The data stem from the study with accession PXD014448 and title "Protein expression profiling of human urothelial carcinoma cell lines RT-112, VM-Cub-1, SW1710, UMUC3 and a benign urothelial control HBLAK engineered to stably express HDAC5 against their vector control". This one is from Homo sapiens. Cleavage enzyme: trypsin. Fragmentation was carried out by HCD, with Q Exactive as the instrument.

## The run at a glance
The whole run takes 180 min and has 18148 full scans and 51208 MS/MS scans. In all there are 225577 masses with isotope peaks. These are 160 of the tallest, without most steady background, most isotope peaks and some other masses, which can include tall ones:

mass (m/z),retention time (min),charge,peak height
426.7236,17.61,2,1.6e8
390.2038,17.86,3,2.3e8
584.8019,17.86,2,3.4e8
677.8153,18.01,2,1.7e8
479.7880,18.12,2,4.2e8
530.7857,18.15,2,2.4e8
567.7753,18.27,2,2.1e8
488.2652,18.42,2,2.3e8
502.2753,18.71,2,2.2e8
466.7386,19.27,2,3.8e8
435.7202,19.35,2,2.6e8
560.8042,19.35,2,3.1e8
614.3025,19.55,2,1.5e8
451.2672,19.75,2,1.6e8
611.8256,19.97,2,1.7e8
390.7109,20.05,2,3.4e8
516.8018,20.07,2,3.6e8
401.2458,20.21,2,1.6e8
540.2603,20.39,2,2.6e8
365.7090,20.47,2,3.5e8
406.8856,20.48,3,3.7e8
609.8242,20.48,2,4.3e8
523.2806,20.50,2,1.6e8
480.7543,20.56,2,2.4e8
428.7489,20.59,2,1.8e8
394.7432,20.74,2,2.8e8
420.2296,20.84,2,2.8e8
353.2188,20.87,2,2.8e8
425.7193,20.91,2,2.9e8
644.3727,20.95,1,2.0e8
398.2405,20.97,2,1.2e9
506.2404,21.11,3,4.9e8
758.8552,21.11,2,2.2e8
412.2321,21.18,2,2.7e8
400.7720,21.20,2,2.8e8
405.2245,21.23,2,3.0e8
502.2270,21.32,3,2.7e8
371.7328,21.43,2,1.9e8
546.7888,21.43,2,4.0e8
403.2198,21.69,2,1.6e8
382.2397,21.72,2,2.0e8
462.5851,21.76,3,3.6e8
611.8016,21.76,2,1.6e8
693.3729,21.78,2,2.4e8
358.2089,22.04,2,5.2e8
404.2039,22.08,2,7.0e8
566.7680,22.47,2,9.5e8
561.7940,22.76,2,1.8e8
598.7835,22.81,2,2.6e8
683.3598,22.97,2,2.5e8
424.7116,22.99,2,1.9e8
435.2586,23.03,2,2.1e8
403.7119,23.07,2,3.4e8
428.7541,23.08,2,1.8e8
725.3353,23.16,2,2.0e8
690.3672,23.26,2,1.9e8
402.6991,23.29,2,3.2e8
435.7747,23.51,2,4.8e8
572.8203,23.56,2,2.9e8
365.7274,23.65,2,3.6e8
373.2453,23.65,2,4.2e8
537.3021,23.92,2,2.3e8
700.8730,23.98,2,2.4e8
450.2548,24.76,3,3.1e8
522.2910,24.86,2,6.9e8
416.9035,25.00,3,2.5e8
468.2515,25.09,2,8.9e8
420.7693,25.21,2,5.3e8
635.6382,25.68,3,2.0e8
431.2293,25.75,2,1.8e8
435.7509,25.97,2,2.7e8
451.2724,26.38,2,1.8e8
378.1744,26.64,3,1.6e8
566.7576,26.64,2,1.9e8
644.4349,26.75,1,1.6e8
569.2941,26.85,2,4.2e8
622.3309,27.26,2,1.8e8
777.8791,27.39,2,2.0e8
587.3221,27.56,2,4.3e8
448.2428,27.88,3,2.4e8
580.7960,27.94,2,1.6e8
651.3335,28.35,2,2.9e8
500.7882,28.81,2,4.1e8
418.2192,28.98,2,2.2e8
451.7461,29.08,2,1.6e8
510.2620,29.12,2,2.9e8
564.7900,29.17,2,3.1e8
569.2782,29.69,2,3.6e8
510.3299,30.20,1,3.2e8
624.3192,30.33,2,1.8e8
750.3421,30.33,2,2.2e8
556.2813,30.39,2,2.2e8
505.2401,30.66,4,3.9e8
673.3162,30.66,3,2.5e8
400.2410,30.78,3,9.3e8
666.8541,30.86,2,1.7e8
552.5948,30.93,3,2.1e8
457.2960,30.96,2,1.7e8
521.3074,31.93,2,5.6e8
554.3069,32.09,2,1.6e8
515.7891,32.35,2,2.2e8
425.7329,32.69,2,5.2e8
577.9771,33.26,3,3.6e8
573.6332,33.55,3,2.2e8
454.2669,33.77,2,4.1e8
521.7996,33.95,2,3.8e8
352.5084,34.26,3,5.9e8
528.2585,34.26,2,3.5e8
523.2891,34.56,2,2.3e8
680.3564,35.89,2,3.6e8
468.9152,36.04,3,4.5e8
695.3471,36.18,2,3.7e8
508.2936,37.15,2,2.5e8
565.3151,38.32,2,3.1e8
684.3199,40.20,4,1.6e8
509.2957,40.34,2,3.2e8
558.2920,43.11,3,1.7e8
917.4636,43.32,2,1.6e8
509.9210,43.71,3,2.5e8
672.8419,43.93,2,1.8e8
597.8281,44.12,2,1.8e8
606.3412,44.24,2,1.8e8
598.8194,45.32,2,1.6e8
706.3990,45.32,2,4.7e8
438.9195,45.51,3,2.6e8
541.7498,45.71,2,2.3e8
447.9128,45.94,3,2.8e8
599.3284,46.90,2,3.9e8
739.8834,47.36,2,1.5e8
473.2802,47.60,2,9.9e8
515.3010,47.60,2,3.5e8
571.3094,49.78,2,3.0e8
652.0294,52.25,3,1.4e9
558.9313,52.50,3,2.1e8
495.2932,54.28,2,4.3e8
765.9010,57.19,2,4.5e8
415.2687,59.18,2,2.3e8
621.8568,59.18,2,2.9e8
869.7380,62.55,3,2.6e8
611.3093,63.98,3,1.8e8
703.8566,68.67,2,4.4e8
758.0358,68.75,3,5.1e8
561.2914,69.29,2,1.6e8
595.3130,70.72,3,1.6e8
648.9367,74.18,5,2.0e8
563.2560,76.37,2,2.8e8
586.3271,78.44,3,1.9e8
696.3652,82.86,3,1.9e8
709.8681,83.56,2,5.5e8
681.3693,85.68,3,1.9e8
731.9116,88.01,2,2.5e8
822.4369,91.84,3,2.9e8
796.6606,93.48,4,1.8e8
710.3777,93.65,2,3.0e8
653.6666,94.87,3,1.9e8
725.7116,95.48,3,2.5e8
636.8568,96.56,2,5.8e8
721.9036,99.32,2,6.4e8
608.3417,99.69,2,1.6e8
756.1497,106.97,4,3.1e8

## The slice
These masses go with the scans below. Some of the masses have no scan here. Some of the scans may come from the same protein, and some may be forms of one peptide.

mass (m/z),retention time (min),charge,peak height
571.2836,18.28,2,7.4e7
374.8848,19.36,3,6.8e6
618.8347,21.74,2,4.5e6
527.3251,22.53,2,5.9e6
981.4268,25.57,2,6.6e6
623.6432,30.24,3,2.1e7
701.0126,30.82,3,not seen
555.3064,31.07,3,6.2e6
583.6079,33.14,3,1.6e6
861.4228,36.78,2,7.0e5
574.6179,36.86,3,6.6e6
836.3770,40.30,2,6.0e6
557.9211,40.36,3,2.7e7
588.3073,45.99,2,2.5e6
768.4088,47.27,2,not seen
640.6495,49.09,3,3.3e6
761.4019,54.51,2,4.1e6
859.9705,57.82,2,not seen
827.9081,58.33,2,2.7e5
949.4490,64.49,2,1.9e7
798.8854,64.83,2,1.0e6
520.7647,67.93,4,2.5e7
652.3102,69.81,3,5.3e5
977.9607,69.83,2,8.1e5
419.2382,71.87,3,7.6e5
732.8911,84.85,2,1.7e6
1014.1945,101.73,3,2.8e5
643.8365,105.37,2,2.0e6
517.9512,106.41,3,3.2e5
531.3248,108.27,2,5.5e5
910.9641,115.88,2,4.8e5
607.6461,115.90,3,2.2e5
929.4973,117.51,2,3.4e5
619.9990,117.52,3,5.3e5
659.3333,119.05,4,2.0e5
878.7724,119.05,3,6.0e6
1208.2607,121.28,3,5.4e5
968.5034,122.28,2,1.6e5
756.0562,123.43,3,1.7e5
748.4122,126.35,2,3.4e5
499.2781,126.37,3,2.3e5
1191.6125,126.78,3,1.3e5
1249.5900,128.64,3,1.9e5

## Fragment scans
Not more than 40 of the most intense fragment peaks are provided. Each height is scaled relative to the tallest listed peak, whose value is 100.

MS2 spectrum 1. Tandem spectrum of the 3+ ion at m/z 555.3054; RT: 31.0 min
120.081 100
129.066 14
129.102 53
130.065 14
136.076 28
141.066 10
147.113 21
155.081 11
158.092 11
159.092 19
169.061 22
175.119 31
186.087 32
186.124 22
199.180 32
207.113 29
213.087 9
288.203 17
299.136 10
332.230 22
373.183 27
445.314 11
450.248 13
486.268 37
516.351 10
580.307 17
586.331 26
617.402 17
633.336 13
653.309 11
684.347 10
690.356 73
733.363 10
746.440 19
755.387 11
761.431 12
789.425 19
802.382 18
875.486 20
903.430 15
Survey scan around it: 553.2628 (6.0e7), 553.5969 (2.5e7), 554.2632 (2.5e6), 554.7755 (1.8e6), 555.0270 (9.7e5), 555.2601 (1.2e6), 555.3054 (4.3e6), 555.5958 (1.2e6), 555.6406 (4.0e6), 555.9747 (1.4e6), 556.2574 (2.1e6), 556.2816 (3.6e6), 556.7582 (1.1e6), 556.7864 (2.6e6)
Ion assignments:
ion	m/z
F immonium	120.081
y1-H2O+	129.102
y1+	147.113
GK internal	186.124
y3+	332.230
b3+	373.183
y4+	445.314
b4+	486.268
y5+	516.351
y6+	617.402
b5+	633.336
b6+	690.356
y7+	746.440
a7+	761.431
b7+	789.425
y8+	875.486
Peptide call: RTDIFGVEETAIGKK
Match probability: 99%

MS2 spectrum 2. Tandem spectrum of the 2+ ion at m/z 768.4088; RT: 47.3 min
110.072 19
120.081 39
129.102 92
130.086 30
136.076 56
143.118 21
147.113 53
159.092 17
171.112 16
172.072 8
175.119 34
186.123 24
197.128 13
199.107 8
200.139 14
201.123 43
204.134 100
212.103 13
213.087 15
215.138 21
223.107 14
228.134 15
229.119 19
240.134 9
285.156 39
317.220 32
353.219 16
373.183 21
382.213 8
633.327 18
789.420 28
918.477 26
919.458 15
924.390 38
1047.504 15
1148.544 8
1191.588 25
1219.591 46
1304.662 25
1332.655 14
Compared with scan 1, this peptide measures about 128.09 Da lighter. Shared peaks include scan 1's b3+, b5+, b7+ and y1+. Moved by the same mass: that scan's y3+ to 204.134 (y2+ here), y4+ to 317.220 (y3+ here).
Ion assignments:
ion	m/z
F immonium	120.081
y1-H2O+	129.102
y1-NH3+	130.086
IG-CO internal	143.118
y1+	147.113
IG internal	171.112
y2-H2O+	186.123
DI-CO internal	201.123
y2+	204.134
DI internal	229.119
y3+	317.220
b3+	373.183
b5+	633.327
b7+	789.420
b8+	918.477
b9+	1047.504
b10+	1148.544
b11+	1219.591
b12+	1332.655
Peptide call: RTDIFGVEETAIGK
Match probability: 99%

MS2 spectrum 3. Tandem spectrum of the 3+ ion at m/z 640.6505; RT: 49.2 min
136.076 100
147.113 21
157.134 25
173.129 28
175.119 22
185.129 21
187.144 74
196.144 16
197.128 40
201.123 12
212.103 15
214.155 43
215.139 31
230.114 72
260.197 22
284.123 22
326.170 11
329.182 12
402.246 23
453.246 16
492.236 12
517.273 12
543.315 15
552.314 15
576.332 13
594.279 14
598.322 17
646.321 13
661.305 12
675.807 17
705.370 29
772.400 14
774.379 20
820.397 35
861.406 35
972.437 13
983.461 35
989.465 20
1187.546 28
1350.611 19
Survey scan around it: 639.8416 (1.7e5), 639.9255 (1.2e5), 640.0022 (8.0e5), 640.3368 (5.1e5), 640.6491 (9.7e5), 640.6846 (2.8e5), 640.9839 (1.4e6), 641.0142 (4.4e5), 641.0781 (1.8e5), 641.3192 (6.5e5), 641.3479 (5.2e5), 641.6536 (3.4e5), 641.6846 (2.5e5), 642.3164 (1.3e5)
Ion assignments:
ion	m/z
Y immonium	136.076
y1+	147.113
IT-CO internal	187.144
IT-H2O internal	197.128
TQ-H2O internal	212.103
a2+	214.155
IT internal	215.139
TQ internal	230.114
b3-NH3+	326.170
TQV internal	329.182
b4-H2O+	453.246
y7++	492.236
b5-H2O+	552.314
y4+	576.332
y9++	594.279
y10++	675.807
y5+	705.370
b7-H2O+	772.400
y6+	820.397
y7+	983.461
y9+	1187.546
y10+	1350.611
Peptide call: QITQVYGFYDEC[+57.0215]LRK
Match probability: 98%

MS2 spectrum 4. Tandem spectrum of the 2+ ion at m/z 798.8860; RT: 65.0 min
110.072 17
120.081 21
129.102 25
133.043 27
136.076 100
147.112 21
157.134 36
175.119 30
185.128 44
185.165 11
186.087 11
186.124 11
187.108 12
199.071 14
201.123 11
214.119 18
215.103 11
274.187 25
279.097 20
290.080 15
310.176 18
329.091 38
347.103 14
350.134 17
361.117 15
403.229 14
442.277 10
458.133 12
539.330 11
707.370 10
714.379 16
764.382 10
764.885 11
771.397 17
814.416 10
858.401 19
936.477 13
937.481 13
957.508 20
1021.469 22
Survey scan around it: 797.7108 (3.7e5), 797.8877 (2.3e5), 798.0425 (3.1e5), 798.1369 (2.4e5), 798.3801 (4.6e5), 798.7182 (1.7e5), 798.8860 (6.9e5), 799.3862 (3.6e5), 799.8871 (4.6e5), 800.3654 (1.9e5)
Ion assignments:
ion	m/z
y1-H2O+	129.102
C(cam) immonium	133.043
Y immonium	136.076
y1+	147.112
a2+	157.134
b2+	185.128
y2+	310.176
AYD internal	350.134
y7+	858.401
y8+	1021.469
Peptide call: LAYDLYSC[+57.0215]TSIYK
Match probability: 90%

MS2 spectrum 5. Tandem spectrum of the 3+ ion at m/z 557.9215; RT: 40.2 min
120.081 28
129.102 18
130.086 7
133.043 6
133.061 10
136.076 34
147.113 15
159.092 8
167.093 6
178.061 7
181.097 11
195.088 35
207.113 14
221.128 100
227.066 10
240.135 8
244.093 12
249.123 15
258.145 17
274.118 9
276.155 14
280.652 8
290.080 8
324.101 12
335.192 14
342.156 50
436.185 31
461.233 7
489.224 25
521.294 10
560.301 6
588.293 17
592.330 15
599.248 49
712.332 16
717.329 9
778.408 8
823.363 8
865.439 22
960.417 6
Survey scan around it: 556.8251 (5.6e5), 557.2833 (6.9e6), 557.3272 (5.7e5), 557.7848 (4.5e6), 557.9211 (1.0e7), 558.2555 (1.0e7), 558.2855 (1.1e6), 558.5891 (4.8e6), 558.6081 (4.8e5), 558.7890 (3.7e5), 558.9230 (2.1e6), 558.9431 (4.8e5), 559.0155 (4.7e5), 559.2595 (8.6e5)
Ion assignments:
ion	m/z
F immonium	120.081
y1-H2O+	129.102
y1-NH3+	130.086
C(cam) immonium	133.043
Y immonium	136.076
y1+	147.113
a2+	167.093
b2+	195.088
DQ internal	244.093
y2-H2O+	258.145
y2+	276.155
C[+57.0215]E internal	290.080
YC[+57.0215] internal	324.101
b3+	342.156
y3+	436.185
b4+	489.224
a5+	560.301
b5+	588.293
y4+	599.248
y5+	712.332
b6+	717.329
y6-NH3+	823.363
b8+	960.417
Peptide call: GHFFVEDQIYC[+57.0215]EK
Match probability: 99%
Likely interfering peptide: TFSWASVTSK (2+), giving b2+ 249.123, y3+ 335.192, y5+ 521.294, y6+ 592.330, y7+ 778.408, y8+ 865.439

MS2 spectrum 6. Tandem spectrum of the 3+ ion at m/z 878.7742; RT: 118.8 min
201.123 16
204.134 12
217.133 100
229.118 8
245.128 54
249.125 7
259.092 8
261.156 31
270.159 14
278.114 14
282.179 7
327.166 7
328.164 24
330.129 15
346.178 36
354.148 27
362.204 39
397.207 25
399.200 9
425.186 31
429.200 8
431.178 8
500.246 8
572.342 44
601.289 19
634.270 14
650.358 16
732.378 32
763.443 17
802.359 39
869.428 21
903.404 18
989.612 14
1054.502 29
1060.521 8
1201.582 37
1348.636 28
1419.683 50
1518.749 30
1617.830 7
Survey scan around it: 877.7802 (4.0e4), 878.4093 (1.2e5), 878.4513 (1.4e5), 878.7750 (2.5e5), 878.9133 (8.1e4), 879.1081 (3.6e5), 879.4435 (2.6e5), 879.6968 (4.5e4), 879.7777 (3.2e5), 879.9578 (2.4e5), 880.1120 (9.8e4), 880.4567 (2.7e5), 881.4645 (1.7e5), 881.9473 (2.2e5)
Ion assignments:
ion	m/z
EV-CO internal	201.123
y2+	204.134
PF-CO internal	217.133
EV internal	229.118
PF internal	245.128
FT internal	249.125
EE internal	259.092
y3+	261.156
PFT-H2O internal	328.164
AEE internal	330.129
PFT internal	346.178
y4+	362.204
AEEV internal	429.200
TAEE internal	431.178
y6+	572.342
y11++	601.289
y7+	732.378
y8+	869.428
y10+	1054.502
y11+	1201.582
y12+	1348.636
y13+	1419.683
y14+	1518.749
y15+	1617.830
Peptide call: GLPFTATAEEVVAFFGQHC[+57.0215]PITGGK
Match probability: 99%

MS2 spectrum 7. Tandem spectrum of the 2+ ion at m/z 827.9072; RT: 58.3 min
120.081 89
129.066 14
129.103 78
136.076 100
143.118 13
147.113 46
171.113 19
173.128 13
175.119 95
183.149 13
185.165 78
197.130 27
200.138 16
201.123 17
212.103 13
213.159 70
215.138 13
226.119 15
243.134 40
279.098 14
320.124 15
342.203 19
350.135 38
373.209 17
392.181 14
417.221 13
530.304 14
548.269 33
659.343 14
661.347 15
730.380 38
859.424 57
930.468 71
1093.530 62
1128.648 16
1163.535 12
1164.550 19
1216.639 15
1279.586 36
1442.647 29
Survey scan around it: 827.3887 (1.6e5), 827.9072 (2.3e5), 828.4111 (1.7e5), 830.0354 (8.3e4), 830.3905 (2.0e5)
Ion assignments:
ion	m/z
Y immonium	136.076
LG-CO internal	143.118
LG internal	171.113
y1+	175.119
a2+	185.165
b2+	213.159
EL-CO internal	215.138
EL internal	243.134
YD internal	279.098
YDA internal	350.135
LYD internal	392.181
y4+	417.221
y5+	530.304
y6+	659.343
y7+	730.380
y8+	859.424
y9+	930.468
y10+	1093.530
y11+	1164.550
y12+	1279.586
y13+	1442.647
Peptide call: VLYDAYAEAELGQGR
Match probability: 99%

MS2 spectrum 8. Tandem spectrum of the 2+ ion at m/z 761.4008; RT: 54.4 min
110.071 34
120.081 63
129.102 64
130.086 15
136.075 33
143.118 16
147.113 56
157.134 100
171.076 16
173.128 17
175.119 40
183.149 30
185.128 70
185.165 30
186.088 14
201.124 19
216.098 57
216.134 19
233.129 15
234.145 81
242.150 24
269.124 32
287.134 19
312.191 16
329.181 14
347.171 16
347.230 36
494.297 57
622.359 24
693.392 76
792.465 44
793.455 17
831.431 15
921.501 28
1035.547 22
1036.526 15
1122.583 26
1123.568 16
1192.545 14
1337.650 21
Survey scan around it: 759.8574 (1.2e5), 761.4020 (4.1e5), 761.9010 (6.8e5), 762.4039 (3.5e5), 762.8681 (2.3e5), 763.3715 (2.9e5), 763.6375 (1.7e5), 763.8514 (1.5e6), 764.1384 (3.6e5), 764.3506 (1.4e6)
Ion assignments:
ion	m/z
F immonium	120.081
y1-H2O+	129.102
y1-NH3+	130.086
y1+	147.113
a2+	157.134
LS-CO internal	173.128
b2+	185.128
AGG internal	186.088
LS internal	201.124
GGT internal	216.098
y2-H2O+	216.134
y2+	234.145
b3+	242.150
AGGT internal	287.134
AQF internal	347.171
y3+	347.230
y4+	494.297
y5+	622.359
y6+	693.392
y7+	792.465
y8+	921.501
y9+	1035.547
y10+	1122.583
Peptide call: IAGGTSNEVAQFLSK
Match probability: 99%

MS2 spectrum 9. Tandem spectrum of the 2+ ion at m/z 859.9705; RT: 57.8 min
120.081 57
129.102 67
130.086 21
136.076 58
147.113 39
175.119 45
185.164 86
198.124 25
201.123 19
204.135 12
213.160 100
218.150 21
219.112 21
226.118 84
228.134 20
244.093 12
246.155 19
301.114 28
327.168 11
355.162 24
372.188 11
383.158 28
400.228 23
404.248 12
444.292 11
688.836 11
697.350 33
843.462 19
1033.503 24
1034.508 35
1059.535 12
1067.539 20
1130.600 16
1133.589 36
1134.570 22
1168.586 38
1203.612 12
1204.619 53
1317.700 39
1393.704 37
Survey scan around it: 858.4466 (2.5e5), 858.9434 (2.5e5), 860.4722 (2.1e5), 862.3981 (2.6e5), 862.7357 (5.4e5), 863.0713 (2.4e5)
Ion assignments:
ion	m/z
y1-H2O+	129.102
y1-NH3+	130.086
Y immonium	136.076
y1+	147.113
a2+	185.164
y2-NH3+	201.123
b2+	213.160
y2+	218.150
PQT internal	327.168
y4+	404.248
y13-NH3++	688.836
y13++	697.350
y10+	1067.539
y11+	1168.586
y13+	1393.704
Peptide call: VILPQTSDAYQVSVAK
Match probability: 90%
Likely interfering peptide: QDGVLAVTC[+57.0215]AQEGVIR (2+), giving y1+ 175.119, b2+ 244.093, b3+ 301.114, y4+ 444.292, y9+ 1033.503, y11+ 1203.612

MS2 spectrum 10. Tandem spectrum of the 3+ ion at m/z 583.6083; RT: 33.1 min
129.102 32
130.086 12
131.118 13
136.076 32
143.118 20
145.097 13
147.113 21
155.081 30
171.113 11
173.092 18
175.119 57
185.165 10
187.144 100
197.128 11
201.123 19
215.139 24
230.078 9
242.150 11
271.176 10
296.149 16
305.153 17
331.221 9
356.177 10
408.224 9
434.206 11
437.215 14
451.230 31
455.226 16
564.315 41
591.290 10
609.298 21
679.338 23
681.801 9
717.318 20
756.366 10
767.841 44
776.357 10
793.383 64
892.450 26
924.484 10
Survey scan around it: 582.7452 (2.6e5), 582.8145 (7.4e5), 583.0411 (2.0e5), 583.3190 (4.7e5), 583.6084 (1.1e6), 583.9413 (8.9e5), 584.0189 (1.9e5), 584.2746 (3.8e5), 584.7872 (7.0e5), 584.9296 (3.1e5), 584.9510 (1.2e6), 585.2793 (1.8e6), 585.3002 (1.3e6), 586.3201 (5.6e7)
Ion assignments:
ion	m/z
y1+	175.119
a2+	187.144
b2-H2O+	197.128
b2+	215.139
y2+	331.221
y10++	681.801
y11++	717.318
y12++	767.841
Peptide call: TLTAEEAEEEWERR
Match probability: 90%

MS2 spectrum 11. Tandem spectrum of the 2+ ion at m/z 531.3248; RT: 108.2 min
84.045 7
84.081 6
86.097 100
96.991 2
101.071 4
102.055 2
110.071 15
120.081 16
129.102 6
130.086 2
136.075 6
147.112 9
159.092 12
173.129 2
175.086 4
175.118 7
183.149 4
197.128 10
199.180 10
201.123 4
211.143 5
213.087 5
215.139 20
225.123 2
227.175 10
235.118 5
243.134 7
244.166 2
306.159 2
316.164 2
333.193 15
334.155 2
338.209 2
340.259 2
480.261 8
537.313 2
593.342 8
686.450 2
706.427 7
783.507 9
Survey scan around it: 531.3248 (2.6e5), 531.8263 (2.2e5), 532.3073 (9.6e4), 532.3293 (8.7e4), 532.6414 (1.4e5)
Ion assignments:
ion	m/z
E-H2O immonium	84.045
K-NH3 immonium	84.081
L/I immonium	86.097
a1+	102.055
F immonium	120.081
y1-H2O+	129.102
y1-NH3+	130.086
y1+	147.112
W immonium	159.092
LI-CO internal	199.180
a2+	215.139
b2-H2O+	225.123
LI internal	227.175
b2+	243.134
FW-CO internal	306.159
y2-NH3+	316.164
y2+	333.193
FW internal	334.155
b3-H2O+	338.209
LIL internal	340.259
y3+	480.261
y4+	593.342
y5+	706.427
Peptide call: ELILLFWK
Match probability: 99%

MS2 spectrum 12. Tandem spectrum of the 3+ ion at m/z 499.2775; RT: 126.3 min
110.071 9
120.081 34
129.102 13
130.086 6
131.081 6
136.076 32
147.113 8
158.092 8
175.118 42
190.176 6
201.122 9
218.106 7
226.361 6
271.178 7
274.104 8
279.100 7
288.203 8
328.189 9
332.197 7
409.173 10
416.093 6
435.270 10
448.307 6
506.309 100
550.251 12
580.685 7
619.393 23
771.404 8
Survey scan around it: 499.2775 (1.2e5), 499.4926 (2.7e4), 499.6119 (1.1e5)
Ion assignments:
ion	m/z
F immonium	120.081
a2+	131.081
Y immonium	136.076
y1-NH3+	158.092
y1+	175.118
y2-NH3+	271.178
b3+	274.104
DY internal	279.100
y2+	288.203
LVD internal	328.189
IAF internal	332.197
y3+	435.270
y4+	506.309
b5+	550.251
y5+	619.393
Peptide call: ASDYLVDLIAFLR
Match probability: 99%

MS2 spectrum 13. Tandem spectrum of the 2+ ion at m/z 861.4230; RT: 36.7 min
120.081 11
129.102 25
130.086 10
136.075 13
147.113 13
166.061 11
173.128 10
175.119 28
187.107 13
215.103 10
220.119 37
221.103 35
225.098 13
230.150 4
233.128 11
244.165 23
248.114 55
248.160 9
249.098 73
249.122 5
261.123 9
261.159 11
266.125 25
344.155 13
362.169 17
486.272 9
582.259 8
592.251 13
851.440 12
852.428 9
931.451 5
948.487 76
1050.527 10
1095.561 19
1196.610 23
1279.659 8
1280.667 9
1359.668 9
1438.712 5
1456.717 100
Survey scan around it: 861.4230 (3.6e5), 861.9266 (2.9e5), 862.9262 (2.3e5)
Ion assignments:
ion	m/z
F immonium	120.081
Y immonium	136.075
y1+	175.119
PY-CO internal	233.128
b2-H2O+	248.114
b2-NH3+	249.098
TF internal	249.122
PY internal	261.123
b2+	266.125
PYT internal	362.169
y9+	851.440
precursor-H2O++	852.428
y10-NH3+	931.451
y10+	948.487
y11+	1095.561
y12+	1196.610
y13+	1359.668
y14-H2O+	1438.712
y14+	1456.717
Peptide call: QHPYTFPGGSGTVFAR
Match probability: 90%

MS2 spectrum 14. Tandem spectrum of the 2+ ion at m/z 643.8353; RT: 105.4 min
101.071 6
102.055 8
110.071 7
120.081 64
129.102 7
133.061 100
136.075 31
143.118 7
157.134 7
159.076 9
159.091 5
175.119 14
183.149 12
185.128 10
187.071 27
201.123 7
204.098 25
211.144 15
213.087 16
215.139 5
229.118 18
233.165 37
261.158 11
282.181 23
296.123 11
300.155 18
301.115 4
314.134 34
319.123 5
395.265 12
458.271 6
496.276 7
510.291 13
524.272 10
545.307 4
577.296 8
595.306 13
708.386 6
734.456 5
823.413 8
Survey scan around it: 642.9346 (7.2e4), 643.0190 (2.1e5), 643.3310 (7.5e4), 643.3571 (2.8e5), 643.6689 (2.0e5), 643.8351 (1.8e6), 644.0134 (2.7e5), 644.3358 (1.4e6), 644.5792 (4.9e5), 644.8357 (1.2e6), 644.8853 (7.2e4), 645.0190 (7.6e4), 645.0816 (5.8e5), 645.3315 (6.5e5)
Ion assignments:
ion	m/z
F immonium	120.081
y1+	133.061
LA-CO internal	157.134
PL-CO internal	183.149
LA internal	185.128
y2-NH3+	187.071
LD-CO internal	201.123
y2+	204.098
PL internal	211.144
PD internal	213.087
LD internal	229.118
a2+	233.165
b2+	261.158
PLA internal	282.181
PDT-H2O internal	296.123
ALD internal	300.155
y3-H2O+	301.115
PDT internal	314.134
y3+	319.123
PLAL internal	395.265
PLALD internal	510.291
PDTPL internal	524.272
PDTPLA internal	595.306
Peptide call: LFPDTPLALDAN
Match probability: 65%

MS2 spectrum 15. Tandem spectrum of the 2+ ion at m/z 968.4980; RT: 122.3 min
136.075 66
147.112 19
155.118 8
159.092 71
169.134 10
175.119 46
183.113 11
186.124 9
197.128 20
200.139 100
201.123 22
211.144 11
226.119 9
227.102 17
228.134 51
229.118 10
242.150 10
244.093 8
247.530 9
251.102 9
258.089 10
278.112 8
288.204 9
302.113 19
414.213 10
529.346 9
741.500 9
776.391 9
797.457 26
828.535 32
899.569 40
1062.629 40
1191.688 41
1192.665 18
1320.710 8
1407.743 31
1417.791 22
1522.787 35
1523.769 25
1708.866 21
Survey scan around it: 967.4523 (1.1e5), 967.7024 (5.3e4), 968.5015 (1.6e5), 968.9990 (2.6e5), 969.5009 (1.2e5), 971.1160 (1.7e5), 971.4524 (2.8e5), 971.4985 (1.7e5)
Ion assignments:
ion	m/z
Y immonium	136.075
W immonium	159.092
y1+	175.119
a2+	200.139
b2+	228.134
LQ internal	242.150
y2+	288.204
WD internal	302.113
b3+	414.213
y4+	529.346
y6+	741.500
y7+	828.535
y8+	899.569
y9+	1062.629
y10+	1191.688
y11+	1320.710
y12+	1407.743
y13+	1522.787
y14+	1708.866
Peptide call: NIWDSEEYASVLQLLR
Match probability: 99%

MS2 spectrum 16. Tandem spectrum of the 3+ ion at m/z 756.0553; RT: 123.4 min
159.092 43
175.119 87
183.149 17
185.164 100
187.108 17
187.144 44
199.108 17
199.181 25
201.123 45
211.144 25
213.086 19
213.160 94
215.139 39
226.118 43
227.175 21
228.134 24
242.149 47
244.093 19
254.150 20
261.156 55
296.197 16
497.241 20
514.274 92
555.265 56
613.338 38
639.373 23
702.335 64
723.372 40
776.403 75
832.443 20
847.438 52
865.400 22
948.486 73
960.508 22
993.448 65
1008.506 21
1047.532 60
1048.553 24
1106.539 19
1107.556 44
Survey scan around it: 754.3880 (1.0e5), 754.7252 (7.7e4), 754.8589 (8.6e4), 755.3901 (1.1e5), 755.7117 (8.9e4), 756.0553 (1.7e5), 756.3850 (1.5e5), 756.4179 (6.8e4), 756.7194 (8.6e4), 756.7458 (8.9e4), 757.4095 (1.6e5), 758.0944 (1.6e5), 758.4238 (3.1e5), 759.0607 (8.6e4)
Ion assignments:
ion	m/z
y2+	261.156
b7++	497.241
b4+	555.265
b5+	702.335
y7+	832.443
y15-H2O++	847.438
b6+	865.400
y9+	960.508
b7+	993.448
y10+	1047.532
b8+	1106.539
Peptide call: NFH[+57.0215]VFYQLLSGASEELLNK
Match probability: 40%
Next best: [+57.0215]-NFHVFYQLLSGASEELLNK - 35%
Localization is not certain.

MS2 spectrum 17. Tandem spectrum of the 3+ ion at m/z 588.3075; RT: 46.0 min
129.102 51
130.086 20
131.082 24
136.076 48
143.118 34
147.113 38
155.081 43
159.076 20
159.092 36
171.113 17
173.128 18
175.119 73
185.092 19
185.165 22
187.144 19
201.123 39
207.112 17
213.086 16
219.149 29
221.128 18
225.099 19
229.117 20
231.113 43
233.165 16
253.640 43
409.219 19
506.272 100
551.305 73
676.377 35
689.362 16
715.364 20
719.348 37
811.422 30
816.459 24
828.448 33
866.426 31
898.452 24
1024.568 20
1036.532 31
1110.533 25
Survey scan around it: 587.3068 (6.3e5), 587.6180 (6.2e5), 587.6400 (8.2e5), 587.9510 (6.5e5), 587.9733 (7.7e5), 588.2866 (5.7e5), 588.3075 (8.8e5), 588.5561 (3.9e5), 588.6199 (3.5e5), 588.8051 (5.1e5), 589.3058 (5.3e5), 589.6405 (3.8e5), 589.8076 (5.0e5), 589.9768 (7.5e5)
Ion assignments:
ion	m/z
y1+	175.119
b10++	551.305
Peptide call: KEKEM[+15.9949]VGALVSDGLDR
Match probability: 30%

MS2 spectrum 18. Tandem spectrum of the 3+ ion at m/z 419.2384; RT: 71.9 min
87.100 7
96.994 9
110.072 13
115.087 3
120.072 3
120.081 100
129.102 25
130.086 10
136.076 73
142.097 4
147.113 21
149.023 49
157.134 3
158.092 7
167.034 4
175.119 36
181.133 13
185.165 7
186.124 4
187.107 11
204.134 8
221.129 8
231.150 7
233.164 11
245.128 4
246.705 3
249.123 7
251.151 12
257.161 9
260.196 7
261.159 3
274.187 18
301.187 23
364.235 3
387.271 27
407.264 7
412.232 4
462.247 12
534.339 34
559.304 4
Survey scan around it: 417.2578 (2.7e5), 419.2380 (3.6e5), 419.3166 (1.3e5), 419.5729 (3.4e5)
Ion assignments:
ion	m/z
F immonium	120.081
Y immonium	136.076
b2++	158.092
y1+	175.119
FL-CO internal	233.164
FP internal	245.128
y2-NH3+	257.161
FL internal	261.159
y2+	274.187
y3+	387.271
b3+	462.247
y4+	534.339
b4+	559.304
Peptide call: KWFPYFLVR
Match probability: 99%

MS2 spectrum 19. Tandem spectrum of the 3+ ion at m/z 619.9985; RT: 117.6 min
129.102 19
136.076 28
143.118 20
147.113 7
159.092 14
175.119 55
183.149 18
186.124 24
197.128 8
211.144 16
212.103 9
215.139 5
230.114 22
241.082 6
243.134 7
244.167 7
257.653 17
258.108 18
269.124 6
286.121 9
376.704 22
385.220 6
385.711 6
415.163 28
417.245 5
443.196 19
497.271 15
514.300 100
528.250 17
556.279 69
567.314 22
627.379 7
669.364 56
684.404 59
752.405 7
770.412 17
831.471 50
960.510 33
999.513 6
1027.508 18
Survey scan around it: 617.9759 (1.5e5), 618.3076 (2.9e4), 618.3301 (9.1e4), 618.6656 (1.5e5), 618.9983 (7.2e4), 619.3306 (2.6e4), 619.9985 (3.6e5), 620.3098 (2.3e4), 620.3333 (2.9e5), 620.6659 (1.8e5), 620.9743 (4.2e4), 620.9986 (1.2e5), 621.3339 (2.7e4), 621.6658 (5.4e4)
Ion assignments:
ion	m/z
y1+	175.119
IP-CO internal	183.149
LT-H2O internal	197.128
IP internal	211.144
TQ-H2O internal	212.103
LT internal	215.139
TQ internal	230.114
IE internal	243.134
y4++	257.653
QE internal	258.108
y3+	417.245
b4+	443.196
y4-NH3+	497.271
y4+	514.300
b5+	556.279
y5+	627.379
b6+	669.364
y6+	684.404
b7-H2O+	752.405
b7+	770.412
y7+	831.471
y8+	960.510
a9+	999.513
b9+	1027.508
Peptide call: M[+15.9949]ALE[-18.0106]LLTQEFGIPIER
Match probability: 85%

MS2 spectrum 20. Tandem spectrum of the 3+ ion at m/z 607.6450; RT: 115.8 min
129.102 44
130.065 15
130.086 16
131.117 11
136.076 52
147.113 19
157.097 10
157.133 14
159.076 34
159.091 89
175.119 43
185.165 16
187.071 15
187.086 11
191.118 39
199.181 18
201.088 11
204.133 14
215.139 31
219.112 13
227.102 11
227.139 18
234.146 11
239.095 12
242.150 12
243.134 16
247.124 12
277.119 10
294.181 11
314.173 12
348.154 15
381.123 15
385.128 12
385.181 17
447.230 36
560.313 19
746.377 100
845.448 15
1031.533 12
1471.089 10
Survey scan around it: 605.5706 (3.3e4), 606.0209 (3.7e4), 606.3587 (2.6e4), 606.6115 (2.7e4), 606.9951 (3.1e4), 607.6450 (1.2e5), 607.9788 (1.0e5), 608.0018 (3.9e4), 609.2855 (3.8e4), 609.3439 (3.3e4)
Ion assignments:
ion	m/z
VG-CO internal	129.102
VG internal	157.097
GE-CO internal	159.076
W immonium	159.091
y1+	175.119
GE internal	187.071
a2+	191.118
LT internal	215.139
b2+	219.112
EL internal	243.134
FE internal	277.119
b3+	348.154
y4+	447.230
y5+	560.313
y7+	746.377
y8+	845.448
y9+	1031.533
Peptide call: AFELELSWVGELTNGR
Match probability: 99%

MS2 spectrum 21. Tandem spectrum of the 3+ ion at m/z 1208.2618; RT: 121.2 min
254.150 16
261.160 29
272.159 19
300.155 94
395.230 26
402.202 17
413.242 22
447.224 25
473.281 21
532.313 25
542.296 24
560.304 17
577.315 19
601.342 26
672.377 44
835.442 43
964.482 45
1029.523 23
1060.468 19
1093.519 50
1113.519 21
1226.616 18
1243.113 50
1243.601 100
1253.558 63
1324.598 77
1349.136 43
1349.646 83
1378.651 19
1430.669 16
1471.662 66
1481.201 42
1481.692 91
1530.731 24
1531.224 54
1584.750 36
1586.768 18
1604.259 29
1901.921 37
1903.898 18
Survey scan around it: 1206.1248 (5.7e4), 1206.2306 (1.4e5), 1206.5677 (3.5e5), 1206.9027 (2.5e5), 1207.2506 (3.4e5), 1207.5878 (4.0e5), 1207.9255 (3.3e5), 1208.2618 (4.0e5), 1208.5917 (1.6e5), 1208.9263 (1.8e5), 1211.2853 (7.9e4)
Ion assignments:
ion	m/z
LF internal	261.160
a3+	272.159
b3+	300.155
b4-H2O+	395.230
b4+	413.242
y4+	473.281
a5+	532.313
b5-H2O+	542.296
b5+	560.304
y5+	601.342
y6+	672.377
y7+	835.442
y8+	964.482
y9+	1093.519
y22++	1243.113
y10+	1253.558
y11+	1324.598
y24++	1349.136
y24++ M+1	1349.646
y25++	1430.669
y12+	1471.662
y26++	1481.201
y26++ M+1	1481.692
y27++	1530.731
y27++ M+1	1531.224
y13+	1584.750
b15-NH3+	1586.768
y28++	1604.259
y16+	1901.921
Peptide call: EGILFVTYPDGRPTGDAFVLFAC[+57.0215]EEYAQNALR picked at isotope +3
Match probability: 99%

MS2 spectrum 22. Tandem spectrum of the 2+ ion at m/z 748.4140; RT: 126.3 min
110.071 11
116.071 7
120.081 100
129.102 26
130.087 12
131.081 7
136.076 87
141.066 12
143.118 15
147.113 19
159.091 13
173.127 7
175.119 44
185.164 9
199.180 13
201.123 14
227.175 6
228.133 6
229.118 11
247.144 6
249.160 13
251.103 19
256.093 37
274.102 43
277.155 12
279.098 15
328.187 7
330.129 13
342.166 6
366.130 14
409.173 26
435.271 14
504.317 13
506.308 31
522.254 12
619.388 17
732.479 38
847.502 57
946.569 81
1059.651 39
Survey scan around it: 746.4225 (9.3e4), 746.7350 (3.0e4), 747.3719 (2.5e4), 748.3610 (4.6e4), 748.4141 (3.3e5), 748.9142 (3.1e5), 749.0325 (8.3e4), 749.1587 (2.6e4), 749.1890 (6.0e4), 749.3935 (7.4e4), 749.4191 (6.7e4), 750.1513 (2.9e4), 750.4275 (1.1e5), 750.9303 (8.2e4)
Same neutral mass as scan 12, at another charge and at about the same time. Shared peaks include that scan's b3+, y1+, y3+, y4+ and y5+.
Ion assignments:
ion	m/z
F immonium	120.081
a2+	131.081
Y immonium	136.076
b2-H2O+	141.066
y1+	175.119
LI-CO internal	199.180
DL-CO internal	201.123
LI internal	227.175
DL internal	229.118
YL-CO internal	249.160
DY-CO internal	251.103
b3-H2O+	256.093
b3+	274.102
YL internal	277.155
DY internal	279.098
LVD internal	328.187
SDY internal	366.130
y3+	435.271
y4+	506.308
y5+	619.388
y6+	732.479
y7+	847.502
y8+	946.569
y9+	1059.651
Peptide call: ASDYLVDLIAFLR
Match probability: 99%

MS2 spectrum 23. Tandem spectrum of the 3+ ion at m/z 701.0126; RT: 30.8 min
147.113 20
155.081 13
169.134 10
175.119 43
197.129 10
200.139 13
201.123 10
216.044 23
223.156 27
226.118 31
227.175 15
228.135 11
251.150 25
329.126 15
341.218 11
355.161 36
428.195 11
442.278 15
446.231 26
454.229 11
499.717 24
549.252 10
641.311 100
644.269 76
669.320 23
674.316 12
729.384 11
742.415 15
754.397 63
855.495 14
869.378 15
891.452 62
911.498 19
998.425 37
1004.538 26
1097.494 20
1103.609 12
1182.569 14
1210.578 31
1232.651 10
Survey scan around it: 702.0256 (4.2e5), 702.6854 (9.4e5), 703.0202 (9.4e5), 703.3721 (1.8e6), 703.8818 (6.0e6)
Ion assignments:
ion	m/z
y1+	175.119
NL-CO internal	200.139
LH-CO internal	223.156
PQ internal	226.118
NL internal	228.135
LH internal	251.150
PQE internal	355.161
b4-H2O+	428.195
y8++	446.231
PQEV internal	454.229
y6+	641.311
b6+	644.269
b12++	674.316
y13++	729.384
y7+	754.397
b8+	869.378
y8+	891.452
b9+	998.425
y9+	1004.538
b10+	1097.494
y10+	1103.609
b11+	1210.578
y11+	1232.651
Peptide call: M[+15.9949]NLASE[-18.0106]PQEVLHIGSAHNR
Match probability: 20%
Next best: M[+15.9949]NLAS[-18.0106]EPQEVLHIGSAHNR - 15%
Localization is not certain.

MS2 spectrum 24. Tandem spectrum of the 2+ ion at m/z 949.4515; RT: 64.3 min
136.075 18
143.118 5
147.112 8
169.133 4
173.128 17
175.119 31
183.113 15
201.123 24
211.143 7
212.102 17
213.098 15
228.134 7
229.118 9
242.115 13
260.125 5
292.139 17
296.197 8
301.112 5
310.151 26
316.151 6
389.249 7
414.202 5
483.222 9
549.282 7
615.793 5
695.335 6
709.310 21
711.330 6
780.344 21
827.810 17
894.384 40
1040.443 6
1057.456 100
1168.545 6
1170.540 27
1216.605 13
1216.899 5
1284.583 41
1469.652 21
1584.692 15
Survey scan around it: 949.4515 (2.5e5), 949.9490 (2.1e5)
Ion assignments:
ion	m/z
Y immonium	136.075
a2+	173.128
y1+	175.119
b2-H2O+	183.113
b2+	201.123
NI internal	228.134
LD internal	229.118
b3-H2O+	296.197
DGQ internal	301.112
SLD internal	316.151
y3+	389.249
LDGQ internal	414.202
y4+	549.282
y5+	709.310
b7-NH3+	711.330
y6+	780.344
y7+	894.384
y8-NH3+	1040.443
y8+	1057.456
y9+	1170.540
y10+	1284.583
y12+	1469.652
y13+	1584.692
Peptide call: LSLDGQNIYNAC[+57.0215]C[+57.0215]TLR
Match probability: 99%

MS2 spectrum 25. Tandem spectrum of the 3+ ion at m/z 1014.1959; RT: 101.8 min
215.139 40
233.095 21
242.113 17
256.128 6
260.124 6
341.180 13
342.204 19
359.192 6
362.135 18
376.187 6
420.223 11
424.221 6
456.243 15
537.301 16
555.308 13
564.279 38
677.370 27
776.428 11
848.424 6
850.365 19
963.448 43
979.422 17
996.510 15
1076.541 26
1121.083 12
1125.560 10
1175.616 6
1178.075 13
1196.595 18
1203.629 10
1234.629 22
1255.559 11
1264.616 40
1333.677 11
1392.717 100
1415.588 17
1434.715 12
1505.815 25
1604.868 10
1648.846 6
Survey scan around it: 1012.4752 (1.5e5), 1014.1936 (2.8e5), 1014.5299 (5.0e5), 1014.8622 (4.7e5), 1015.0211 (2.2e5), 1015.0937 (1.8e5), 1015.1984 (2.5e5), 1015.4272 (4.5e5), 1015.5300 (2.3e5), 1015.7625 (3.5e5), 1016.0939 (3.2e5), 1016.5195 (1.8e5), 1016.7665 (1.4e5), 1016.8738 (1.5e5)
Ion assignments:
ion	m/z
b2+	215.139
TGT-H2O internal	242.113
TGT internal	260.124
TGTV internal	359.192
y3+	420.223
b5-H2O+	456.243
b6-H2O+	555.308
y5+	564.279
y6+	677.370
y7+	776.428
y9+	996.510
y10+	1125.560
y23++	1178.075
y11+	1196.595
y24++	1234.629
y13+	1392.717
y14+	1505.815
y15+	1604.868
b17+	1648.846
Peptide call: TLTGTVIDSGD[-18.0106]GVTHVIPVAEGYVIGSC[+57.0215]IK
Match probability: 15%
Next best: TLTGTVID[-18.0106]SGDGVTHVIPVAEGYVIGSC[+57.0215]IK - 15%; TLTGTVIDSGDGVT[-18.0106]HVIPVAEGYVIGSC[+57.0215]IK - 5%; TLTGTVIDS[-18.0106]GDGVTHVIPVAEGYVIGSC[+57.0215]IK - 5%
Localization is not certain.

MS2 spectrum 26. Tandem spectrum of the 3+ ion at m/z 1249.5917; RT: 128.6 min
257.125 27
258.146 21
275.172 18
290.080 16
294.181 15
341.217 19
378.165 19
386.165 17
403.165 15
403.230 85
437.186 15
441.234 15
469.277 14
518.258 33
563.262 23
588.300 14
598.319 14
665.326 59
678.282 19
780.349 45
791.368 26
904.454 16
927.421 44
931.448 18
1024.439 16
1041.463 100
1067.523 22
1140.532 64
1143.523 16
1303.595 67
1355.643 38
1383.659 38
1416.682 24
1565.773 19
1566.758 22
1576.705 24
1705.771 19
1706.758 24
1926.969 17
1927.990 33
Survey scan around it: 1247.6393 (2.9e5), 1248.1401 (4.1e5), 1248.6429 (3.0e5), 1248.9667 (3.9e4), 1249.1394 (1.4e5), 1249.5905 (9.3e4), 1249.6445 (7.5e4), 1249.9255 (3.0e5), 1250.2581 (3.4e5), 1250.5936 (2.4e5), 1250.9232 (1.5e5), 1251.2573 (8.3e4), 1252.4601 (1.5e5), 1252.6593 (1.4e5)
Ion assignments:
ion	m/z
QQ internal	257.125
y2-NH3+	258.146
y2+	275.172
EC[+57.0215] internal	290.080
b3+	341.217
TEF internal	378.165
QQE internal	386.165
EC[+57.0215]L internal	403.165
y4+	403.230
C[+57.0215]LY internal	437.186
PITE internal	441.234
b4+	469.277
y5+	518.258
PITEF internal	588.300
b5+	598.319
y6+	665.326
y7+	780.349
y8+	927.421
b8-H2O+	931.448
y9-NH3+	1024.439
y9+	1041.463
y10+	1140.532
y11+	1303.595
b11+	1355.643
y12+	1416.682
b13+	1565.773
y13+	1576.705
Peptide call: VIQQESYTYKDPITEFVEC[+57.0215]LYVNFDFDGAQK
Match probability: 99%
Likely interfering peptide: VQEPGAVLLAQPGEALAEASGDFISTQYILDC[+57.0215]VER (3+), giving y4+ 563.262, y5+ 678.282, y6+ 791.368, y7+ 904.454, y8+ 1067.523, y11+ 1383.659

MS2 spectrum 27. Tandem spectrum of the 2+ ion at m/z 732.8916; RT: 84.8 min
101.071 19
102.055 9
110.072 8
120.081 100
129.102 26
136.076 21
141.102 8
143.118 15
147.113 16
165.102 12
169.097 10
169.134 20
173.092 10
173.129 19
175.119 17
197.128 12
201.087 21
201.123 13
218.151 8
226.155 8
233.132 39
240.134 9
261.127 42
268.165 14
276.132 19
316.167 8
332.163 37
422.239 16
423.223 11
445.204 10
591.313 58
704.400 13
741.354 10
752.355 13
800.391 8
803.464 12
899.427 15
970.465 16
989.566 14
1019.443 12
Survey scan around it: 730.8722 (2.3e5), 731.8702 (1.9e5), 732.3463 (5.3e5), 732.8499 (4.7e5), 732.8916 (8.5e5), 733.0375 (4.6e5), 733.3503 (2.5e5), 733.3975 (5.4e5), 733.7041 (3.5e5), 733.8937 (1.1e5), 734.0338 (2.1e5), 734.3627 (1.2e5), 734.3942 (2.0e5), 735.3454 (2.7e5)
Ion assignments:
ion	m/z
Q immonium	101.071
a1+	102.055
F immonium	120.081
y1-H2O+	129.102
y1+	147.113
a2+	173.092
b2+	201.087
PAF internal	316.167
y3+	423.223
PAFE internal	445.204
y5+	591.313
y6+	704.400
y7+	803.464
y9+	989.566
Peptide call: EAFQSVVLPAFEK
Match probability: 99%

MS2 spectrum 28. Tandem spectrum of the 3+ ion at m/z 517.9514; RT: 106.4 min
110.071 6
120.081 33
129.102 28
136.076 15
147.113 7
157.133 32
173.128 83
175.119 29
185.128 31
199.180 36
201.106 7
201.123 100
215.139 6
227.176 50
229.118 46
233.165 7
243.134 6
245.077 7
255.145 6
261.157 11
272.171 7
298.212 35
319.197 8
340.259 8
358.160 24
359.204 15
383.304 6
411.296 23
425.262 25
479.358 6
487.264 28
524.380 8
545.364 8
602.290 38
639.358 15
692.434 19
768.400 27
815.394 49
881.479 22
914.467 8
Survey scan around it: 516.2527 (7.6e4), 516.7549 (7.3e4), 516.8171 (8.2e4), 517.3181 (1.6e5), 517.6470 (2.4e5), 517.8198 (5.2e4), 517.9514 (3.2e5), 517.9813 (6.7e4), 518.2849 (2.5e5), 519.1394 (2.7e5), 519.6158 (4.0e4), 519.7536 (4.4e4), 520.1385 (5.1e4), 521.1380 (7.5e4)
Ion assignments:
ion	m/z
H immonium	110.071
a2+	173.128
y1+	175.119
b2+	201.123
LDE internal	358.160
y3+	425.262
y5+	639.358
y6+	768.400
y7+	881.479
Peptide call: SLLDELLEVDHIR
Match probability: 99%
Likely interfering peptide: ALLLLLVGGVDQSPR (3+), giving b2+ 185.128, y2+ 272.171, b3+ 298.212, y3+ 359.204, b4+ 411.296, y4+ 487.264, b5+ 524.380, y5+ 602.290, y9+ 914.467

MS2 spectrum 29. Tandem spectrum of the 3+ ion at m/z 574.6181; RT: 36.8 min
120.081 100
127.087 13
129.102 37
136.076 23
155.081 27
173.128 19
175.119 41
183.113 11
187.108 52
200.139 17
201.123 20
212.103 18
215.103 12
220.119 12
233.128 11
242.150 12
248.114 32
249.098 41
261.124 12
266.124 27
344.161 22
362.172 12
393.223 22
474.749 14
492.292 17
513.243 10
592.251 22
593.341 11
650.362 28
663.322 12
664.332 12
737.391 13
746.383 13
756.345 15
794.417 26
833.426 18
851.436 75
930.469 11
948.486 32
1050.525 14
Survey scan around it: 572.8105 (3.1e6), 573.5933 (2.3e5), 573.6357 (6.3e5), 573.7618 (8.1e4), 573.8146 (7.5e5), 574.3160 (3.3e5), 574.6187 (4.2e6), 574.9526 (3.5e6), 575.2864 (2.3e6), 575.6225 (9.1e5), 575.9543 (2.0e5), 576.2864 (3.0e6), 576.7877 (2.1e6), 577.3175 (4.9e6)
Same neutral mass as scan 13, at another charge and at about the same time. Shared peaks include that scan's b2+, y1+, y9+ and y10+.
Ion assignments:
ion	m/z
F immonium	120.081
PG-CO internal	127.087
Y immonium	136.076
PG internal	155.081
TV-CO internal	173.128
y1+	175.119
TV-H2O internal	183.113
TV internal	201.123
PGG internal	212.103
PY-CO internal	233.128
b2-H2O+	248.114
b2-NH3+	249.098
PY internal	261.124
b2+	266.124
PYT-H2O internal	344.161
PYT internal	362.172
y3+	393.223
y10++	474.749
y4+	492.292
y5+	593.341
y6+	650.362
y7+	737.391
b6-H2O+	756.345
y8+	794.417
y9-H2O+	833.426
y9+	851.436
y10-H2O+	930.469
y10+	948.486
Peptide call: QHPYTFPGGSGTVFAR
Match probability: 99%

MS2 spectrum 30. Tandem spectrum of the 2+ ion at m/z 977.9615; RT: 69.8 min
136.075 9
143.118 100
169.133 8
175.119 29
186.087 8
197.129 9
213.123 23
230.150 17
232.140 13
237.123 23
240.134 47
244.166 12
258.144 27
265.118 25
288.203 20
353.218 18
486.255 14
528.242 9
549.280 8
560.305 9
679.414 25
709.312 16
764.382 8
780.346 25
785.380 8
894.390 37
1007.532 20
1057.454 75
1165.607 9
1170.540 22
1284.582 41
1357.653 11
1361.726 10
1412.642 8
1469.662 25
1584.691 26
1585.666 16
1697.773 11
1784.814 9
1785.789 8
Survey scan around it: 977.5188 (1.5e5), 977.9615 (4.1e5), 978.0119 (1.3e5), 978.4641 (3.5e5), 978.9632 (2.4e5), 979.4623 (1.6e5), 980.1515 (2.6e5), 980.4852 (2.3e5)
Compared with scan 24, this peptide measures about 57.02 Da heavier. Recurring here: scan 24's y5+, y6+, y7+, y8+, y9+, y10+, y12+ and y13+. Shifted by that mass: scan 24's b2+ to 258.144.
Ion assignments:
ion	m/z
Y immonium	136.075
a1+	143.118
y1+	175.119
GQ internal	186.087
a2+	230.150
b2-H2O+	240.134
b2+	258.144
y2+	288.203
b3-H2O+	353.218
b4+	486.255
y4+	549.280
y5+	709.312
y6+	780.346
b7+	785.380
y7+	894.390
y8+	1057.454
y9+	1170.540
y10+	1284.582
y11+	1412.642
y12+	1469.662
y13+	1584.691
y14+	1697.773
y15+	1784.814
Peptide call: [+57.0215]-LSLDGQNIYNAC[+57.0215]C[+57.0215]TLR
Match probability: 85%

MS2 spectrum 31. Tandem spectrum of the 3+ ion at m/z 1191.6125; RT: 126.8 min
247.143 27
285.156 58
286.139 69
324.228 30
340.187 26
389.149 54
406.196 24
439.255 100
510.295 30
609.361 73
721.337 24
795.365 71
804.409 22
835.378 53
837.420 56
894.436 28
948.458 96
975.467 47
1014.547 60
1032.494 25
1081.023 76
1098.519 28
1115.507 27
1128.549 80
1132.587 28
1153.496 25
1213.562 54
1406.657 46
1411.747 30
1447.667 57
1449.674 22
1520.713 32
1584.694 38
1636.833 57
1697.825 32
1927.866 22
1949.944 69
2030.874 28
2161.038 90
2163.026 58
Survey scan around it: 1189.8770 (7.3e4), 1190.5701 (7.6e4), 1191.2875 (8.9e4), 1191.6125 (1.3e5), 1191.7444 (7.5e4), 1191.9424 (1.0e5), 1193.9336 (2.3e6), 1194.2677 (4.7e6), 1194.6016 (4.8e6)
Ion assignments:
ion	m/z
b3+	285.156
DAV internal	286.139
PLL internal	324.228
LEY internal	406.196
PLLD internal	439.255
PLLDA internal	510.295
PLLDAV internal	609.361
y6+	721.337
y7+	835.378
y8+	948.458
y17++	975.467
y18++	1032.494
y19++	1081.023
y20-H2O++	1128.549
y10+	1132.587
y13-NH3+	1520.713
y14+	1636.833
y17+	1949.944
y19+	2161.038
Peptide call: GVQPLLDAVLEYLPNPSEVQNYAILNKEDDSK picked at isotope +1
Match probability: 80%
Next best: GVQ[+0.9840]PLLDAVLEYLPNPSEVQNYAILNKEDDSK - 10%
A deamidated peptide is hard to tell from a heavier isotope of the unmodified one.

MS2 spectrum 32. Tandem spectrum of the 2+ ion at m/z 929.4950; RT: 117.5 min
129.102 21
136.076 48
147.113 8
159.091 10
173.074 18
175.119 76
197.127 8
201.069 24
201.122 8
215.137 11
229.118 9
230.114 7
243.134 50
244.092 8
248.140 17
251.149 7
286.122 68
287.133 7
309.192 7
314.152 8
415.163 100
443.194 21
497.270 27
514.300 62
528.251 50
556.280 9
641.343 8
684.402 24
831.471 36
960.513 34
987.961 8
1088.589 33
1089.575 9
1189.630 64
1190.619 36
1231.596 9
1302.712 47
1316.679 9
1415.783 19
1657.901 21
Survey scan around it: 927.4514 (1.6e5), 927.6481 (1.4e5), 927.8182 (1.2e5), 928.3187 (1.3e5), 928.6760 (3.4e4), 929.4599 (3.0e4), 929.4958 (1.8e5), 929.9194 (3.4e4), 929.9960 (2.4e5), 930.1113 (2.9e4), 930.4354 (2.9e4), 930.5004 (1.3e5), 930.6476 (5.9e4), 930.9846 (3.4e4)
The same neutral mass and time as scan 19, whose b4+, b5+, y4+, y6+, y7+ and y8+ are here too. So this is probably the same peptide, though this scan can't settle it alone.
Ion assignments: no assignments
Peptide call: none found

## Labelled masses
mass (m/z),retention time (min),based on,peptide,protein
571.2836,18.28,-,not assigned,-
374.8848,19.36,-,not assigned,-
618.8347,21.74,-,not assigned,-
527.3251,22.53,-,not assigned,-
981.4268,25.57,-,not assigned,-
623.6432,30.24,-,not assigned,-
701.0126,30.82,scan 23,M[+15.9949]NLASE[-18.0106]PQEVLHIGSAHNR (only a guess),"PDLIM1, if the peptide is right"
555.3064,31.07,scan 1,RTDIFGVEETAIGKK,SF3A1
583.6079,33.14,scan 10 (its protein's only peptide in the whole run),TLTAEEAEEEWERR,GTF2F1 (rests on one peptide)
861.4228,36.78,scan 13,QHPYTFPGGSGTVFAR,GALNT2
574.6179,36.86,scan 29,QHPYTFPGGSGTVFAR,GALNT2
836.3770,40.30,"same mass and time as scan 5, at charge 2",GHFFVEDQIYC[+57.0215]EK,PDLIM1
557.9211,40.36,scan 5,GHFFVEDQIYC[+57.0215]EK,PDLIM1
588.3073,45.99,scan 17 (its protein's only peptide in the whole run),KEKEM[+15.9949]VGALVSDGLDR (only a guess),"CHD3, if the peptide is right (rests on one peptide)"
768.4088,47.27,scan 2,RTDIFGVEETAIGK,SF3A1
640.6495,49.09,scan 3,QITQVYGFYDEC[+57.0215]LRK,PPP4C (or a close relative)
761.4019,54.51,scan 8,IAGGTSNEVAQFLSK,ESRP1
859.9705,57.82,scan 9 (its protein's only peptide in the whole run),VILPQTSDAYQVSVAK,ADGRG6 (rests on one peptide)
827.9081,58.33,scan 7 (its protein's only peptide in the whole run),VLYDAYAEAELGQGR,MTG2 (rests on one peptide)
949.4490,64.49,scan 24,LSLDGQNIYNAC[+57.0215]C[+57.0215]TLR,PTBP1
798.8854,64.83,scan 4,LAYDLYSC[+57.0215]TSIYK,TFB2M
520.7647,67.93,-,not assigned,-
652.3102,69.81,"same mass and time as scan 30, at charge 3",[+57.0215]-LSLDGQNIYNAC[+57.0215]C[+57.0215]TLR,PTBP1
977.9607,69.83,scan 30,[+57.0215]-LSLDGQNIYNAC[+57.0215]C[+57.0215]TLR,PTBP1
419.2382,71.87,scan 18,KWFPYFLVR,TMT1A
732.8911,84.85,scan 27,EAFQSVVLPAFEK,EDC4
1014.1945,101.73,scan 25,TLTGTVIDSGD[-18.0106]GVTHVIPVAEGYVIGSC[+57.0215]IK (only a guess),"ACTR3, if the peptide is right"
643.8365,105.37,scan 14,LFPDTPLALDAN (uncertain),"ILF3, if the peptide is right"
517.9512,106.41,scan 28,SLLDELLEVDHIR,SOAT1
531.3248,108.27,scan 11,ELILLFWK,ESRP1
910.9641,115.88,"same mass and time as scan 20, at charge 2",AFELELSWVGELTNGR,PSMA3
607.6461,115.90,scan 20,AFELELSWVGELTNGR,PSMA3
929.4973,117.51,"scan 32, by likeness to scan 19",M[+15.9949]ALE[-18.0106]LLTQEFGIPIER,AARS1
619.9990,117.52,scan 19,M[+15.9949]ALE[-18.0106]LLTQEFGIPIER,AARS1
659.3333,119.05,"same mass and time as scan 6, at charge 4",GLPFTATAEEVVAFFGQHC[+57.0215]PITGGK,ESRP1
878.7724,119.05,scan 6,GLPFTATAEEVVAFFGQHC[+57.0215]PITGGK,ESRP1
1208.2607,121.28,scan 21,EGILFVTYPDGRPTGDAFVLFAC[+57.0215]EEYAQNALR picked at isotope +3,ESRP1
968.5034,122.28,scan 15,NIWDSEEYASVLQLLR,ORC3
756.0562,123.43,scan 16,NFH[+57.0215]VFYQLLSGASEELLNK (only a guess),"MYO1B, if the peptide is right"
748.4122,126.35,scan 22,ASDYLVDLIAFLR,EXOC6B
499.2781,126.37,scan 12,ASDYLVDLIAFLR,EXOC6B
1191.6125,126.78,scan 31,GVQPLLDAVLEYLPNPSEVQNYAILNKEDDSK picked at isotope +1 (uncertain),GFM1
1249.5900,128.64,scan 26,VIQQESYTYKDPITEFVEC[+57.0215]LYVNFDFDGAQK,EIF3E

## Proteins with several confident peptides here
- Scans 1 and 2: 2 peptides of Splicing factor 3A subunit 1 (SF3A1, Q15459). These scans cover residues 473-487 of its 793 residues.
- Scans 6, 8, 11 and 21: 4 peptides of Epithelial splicing regulatory protein 1 (ESRP1, Q6NXG1). These scans cover residues 29-36, 308-322 and 332-388 of its 681 residues.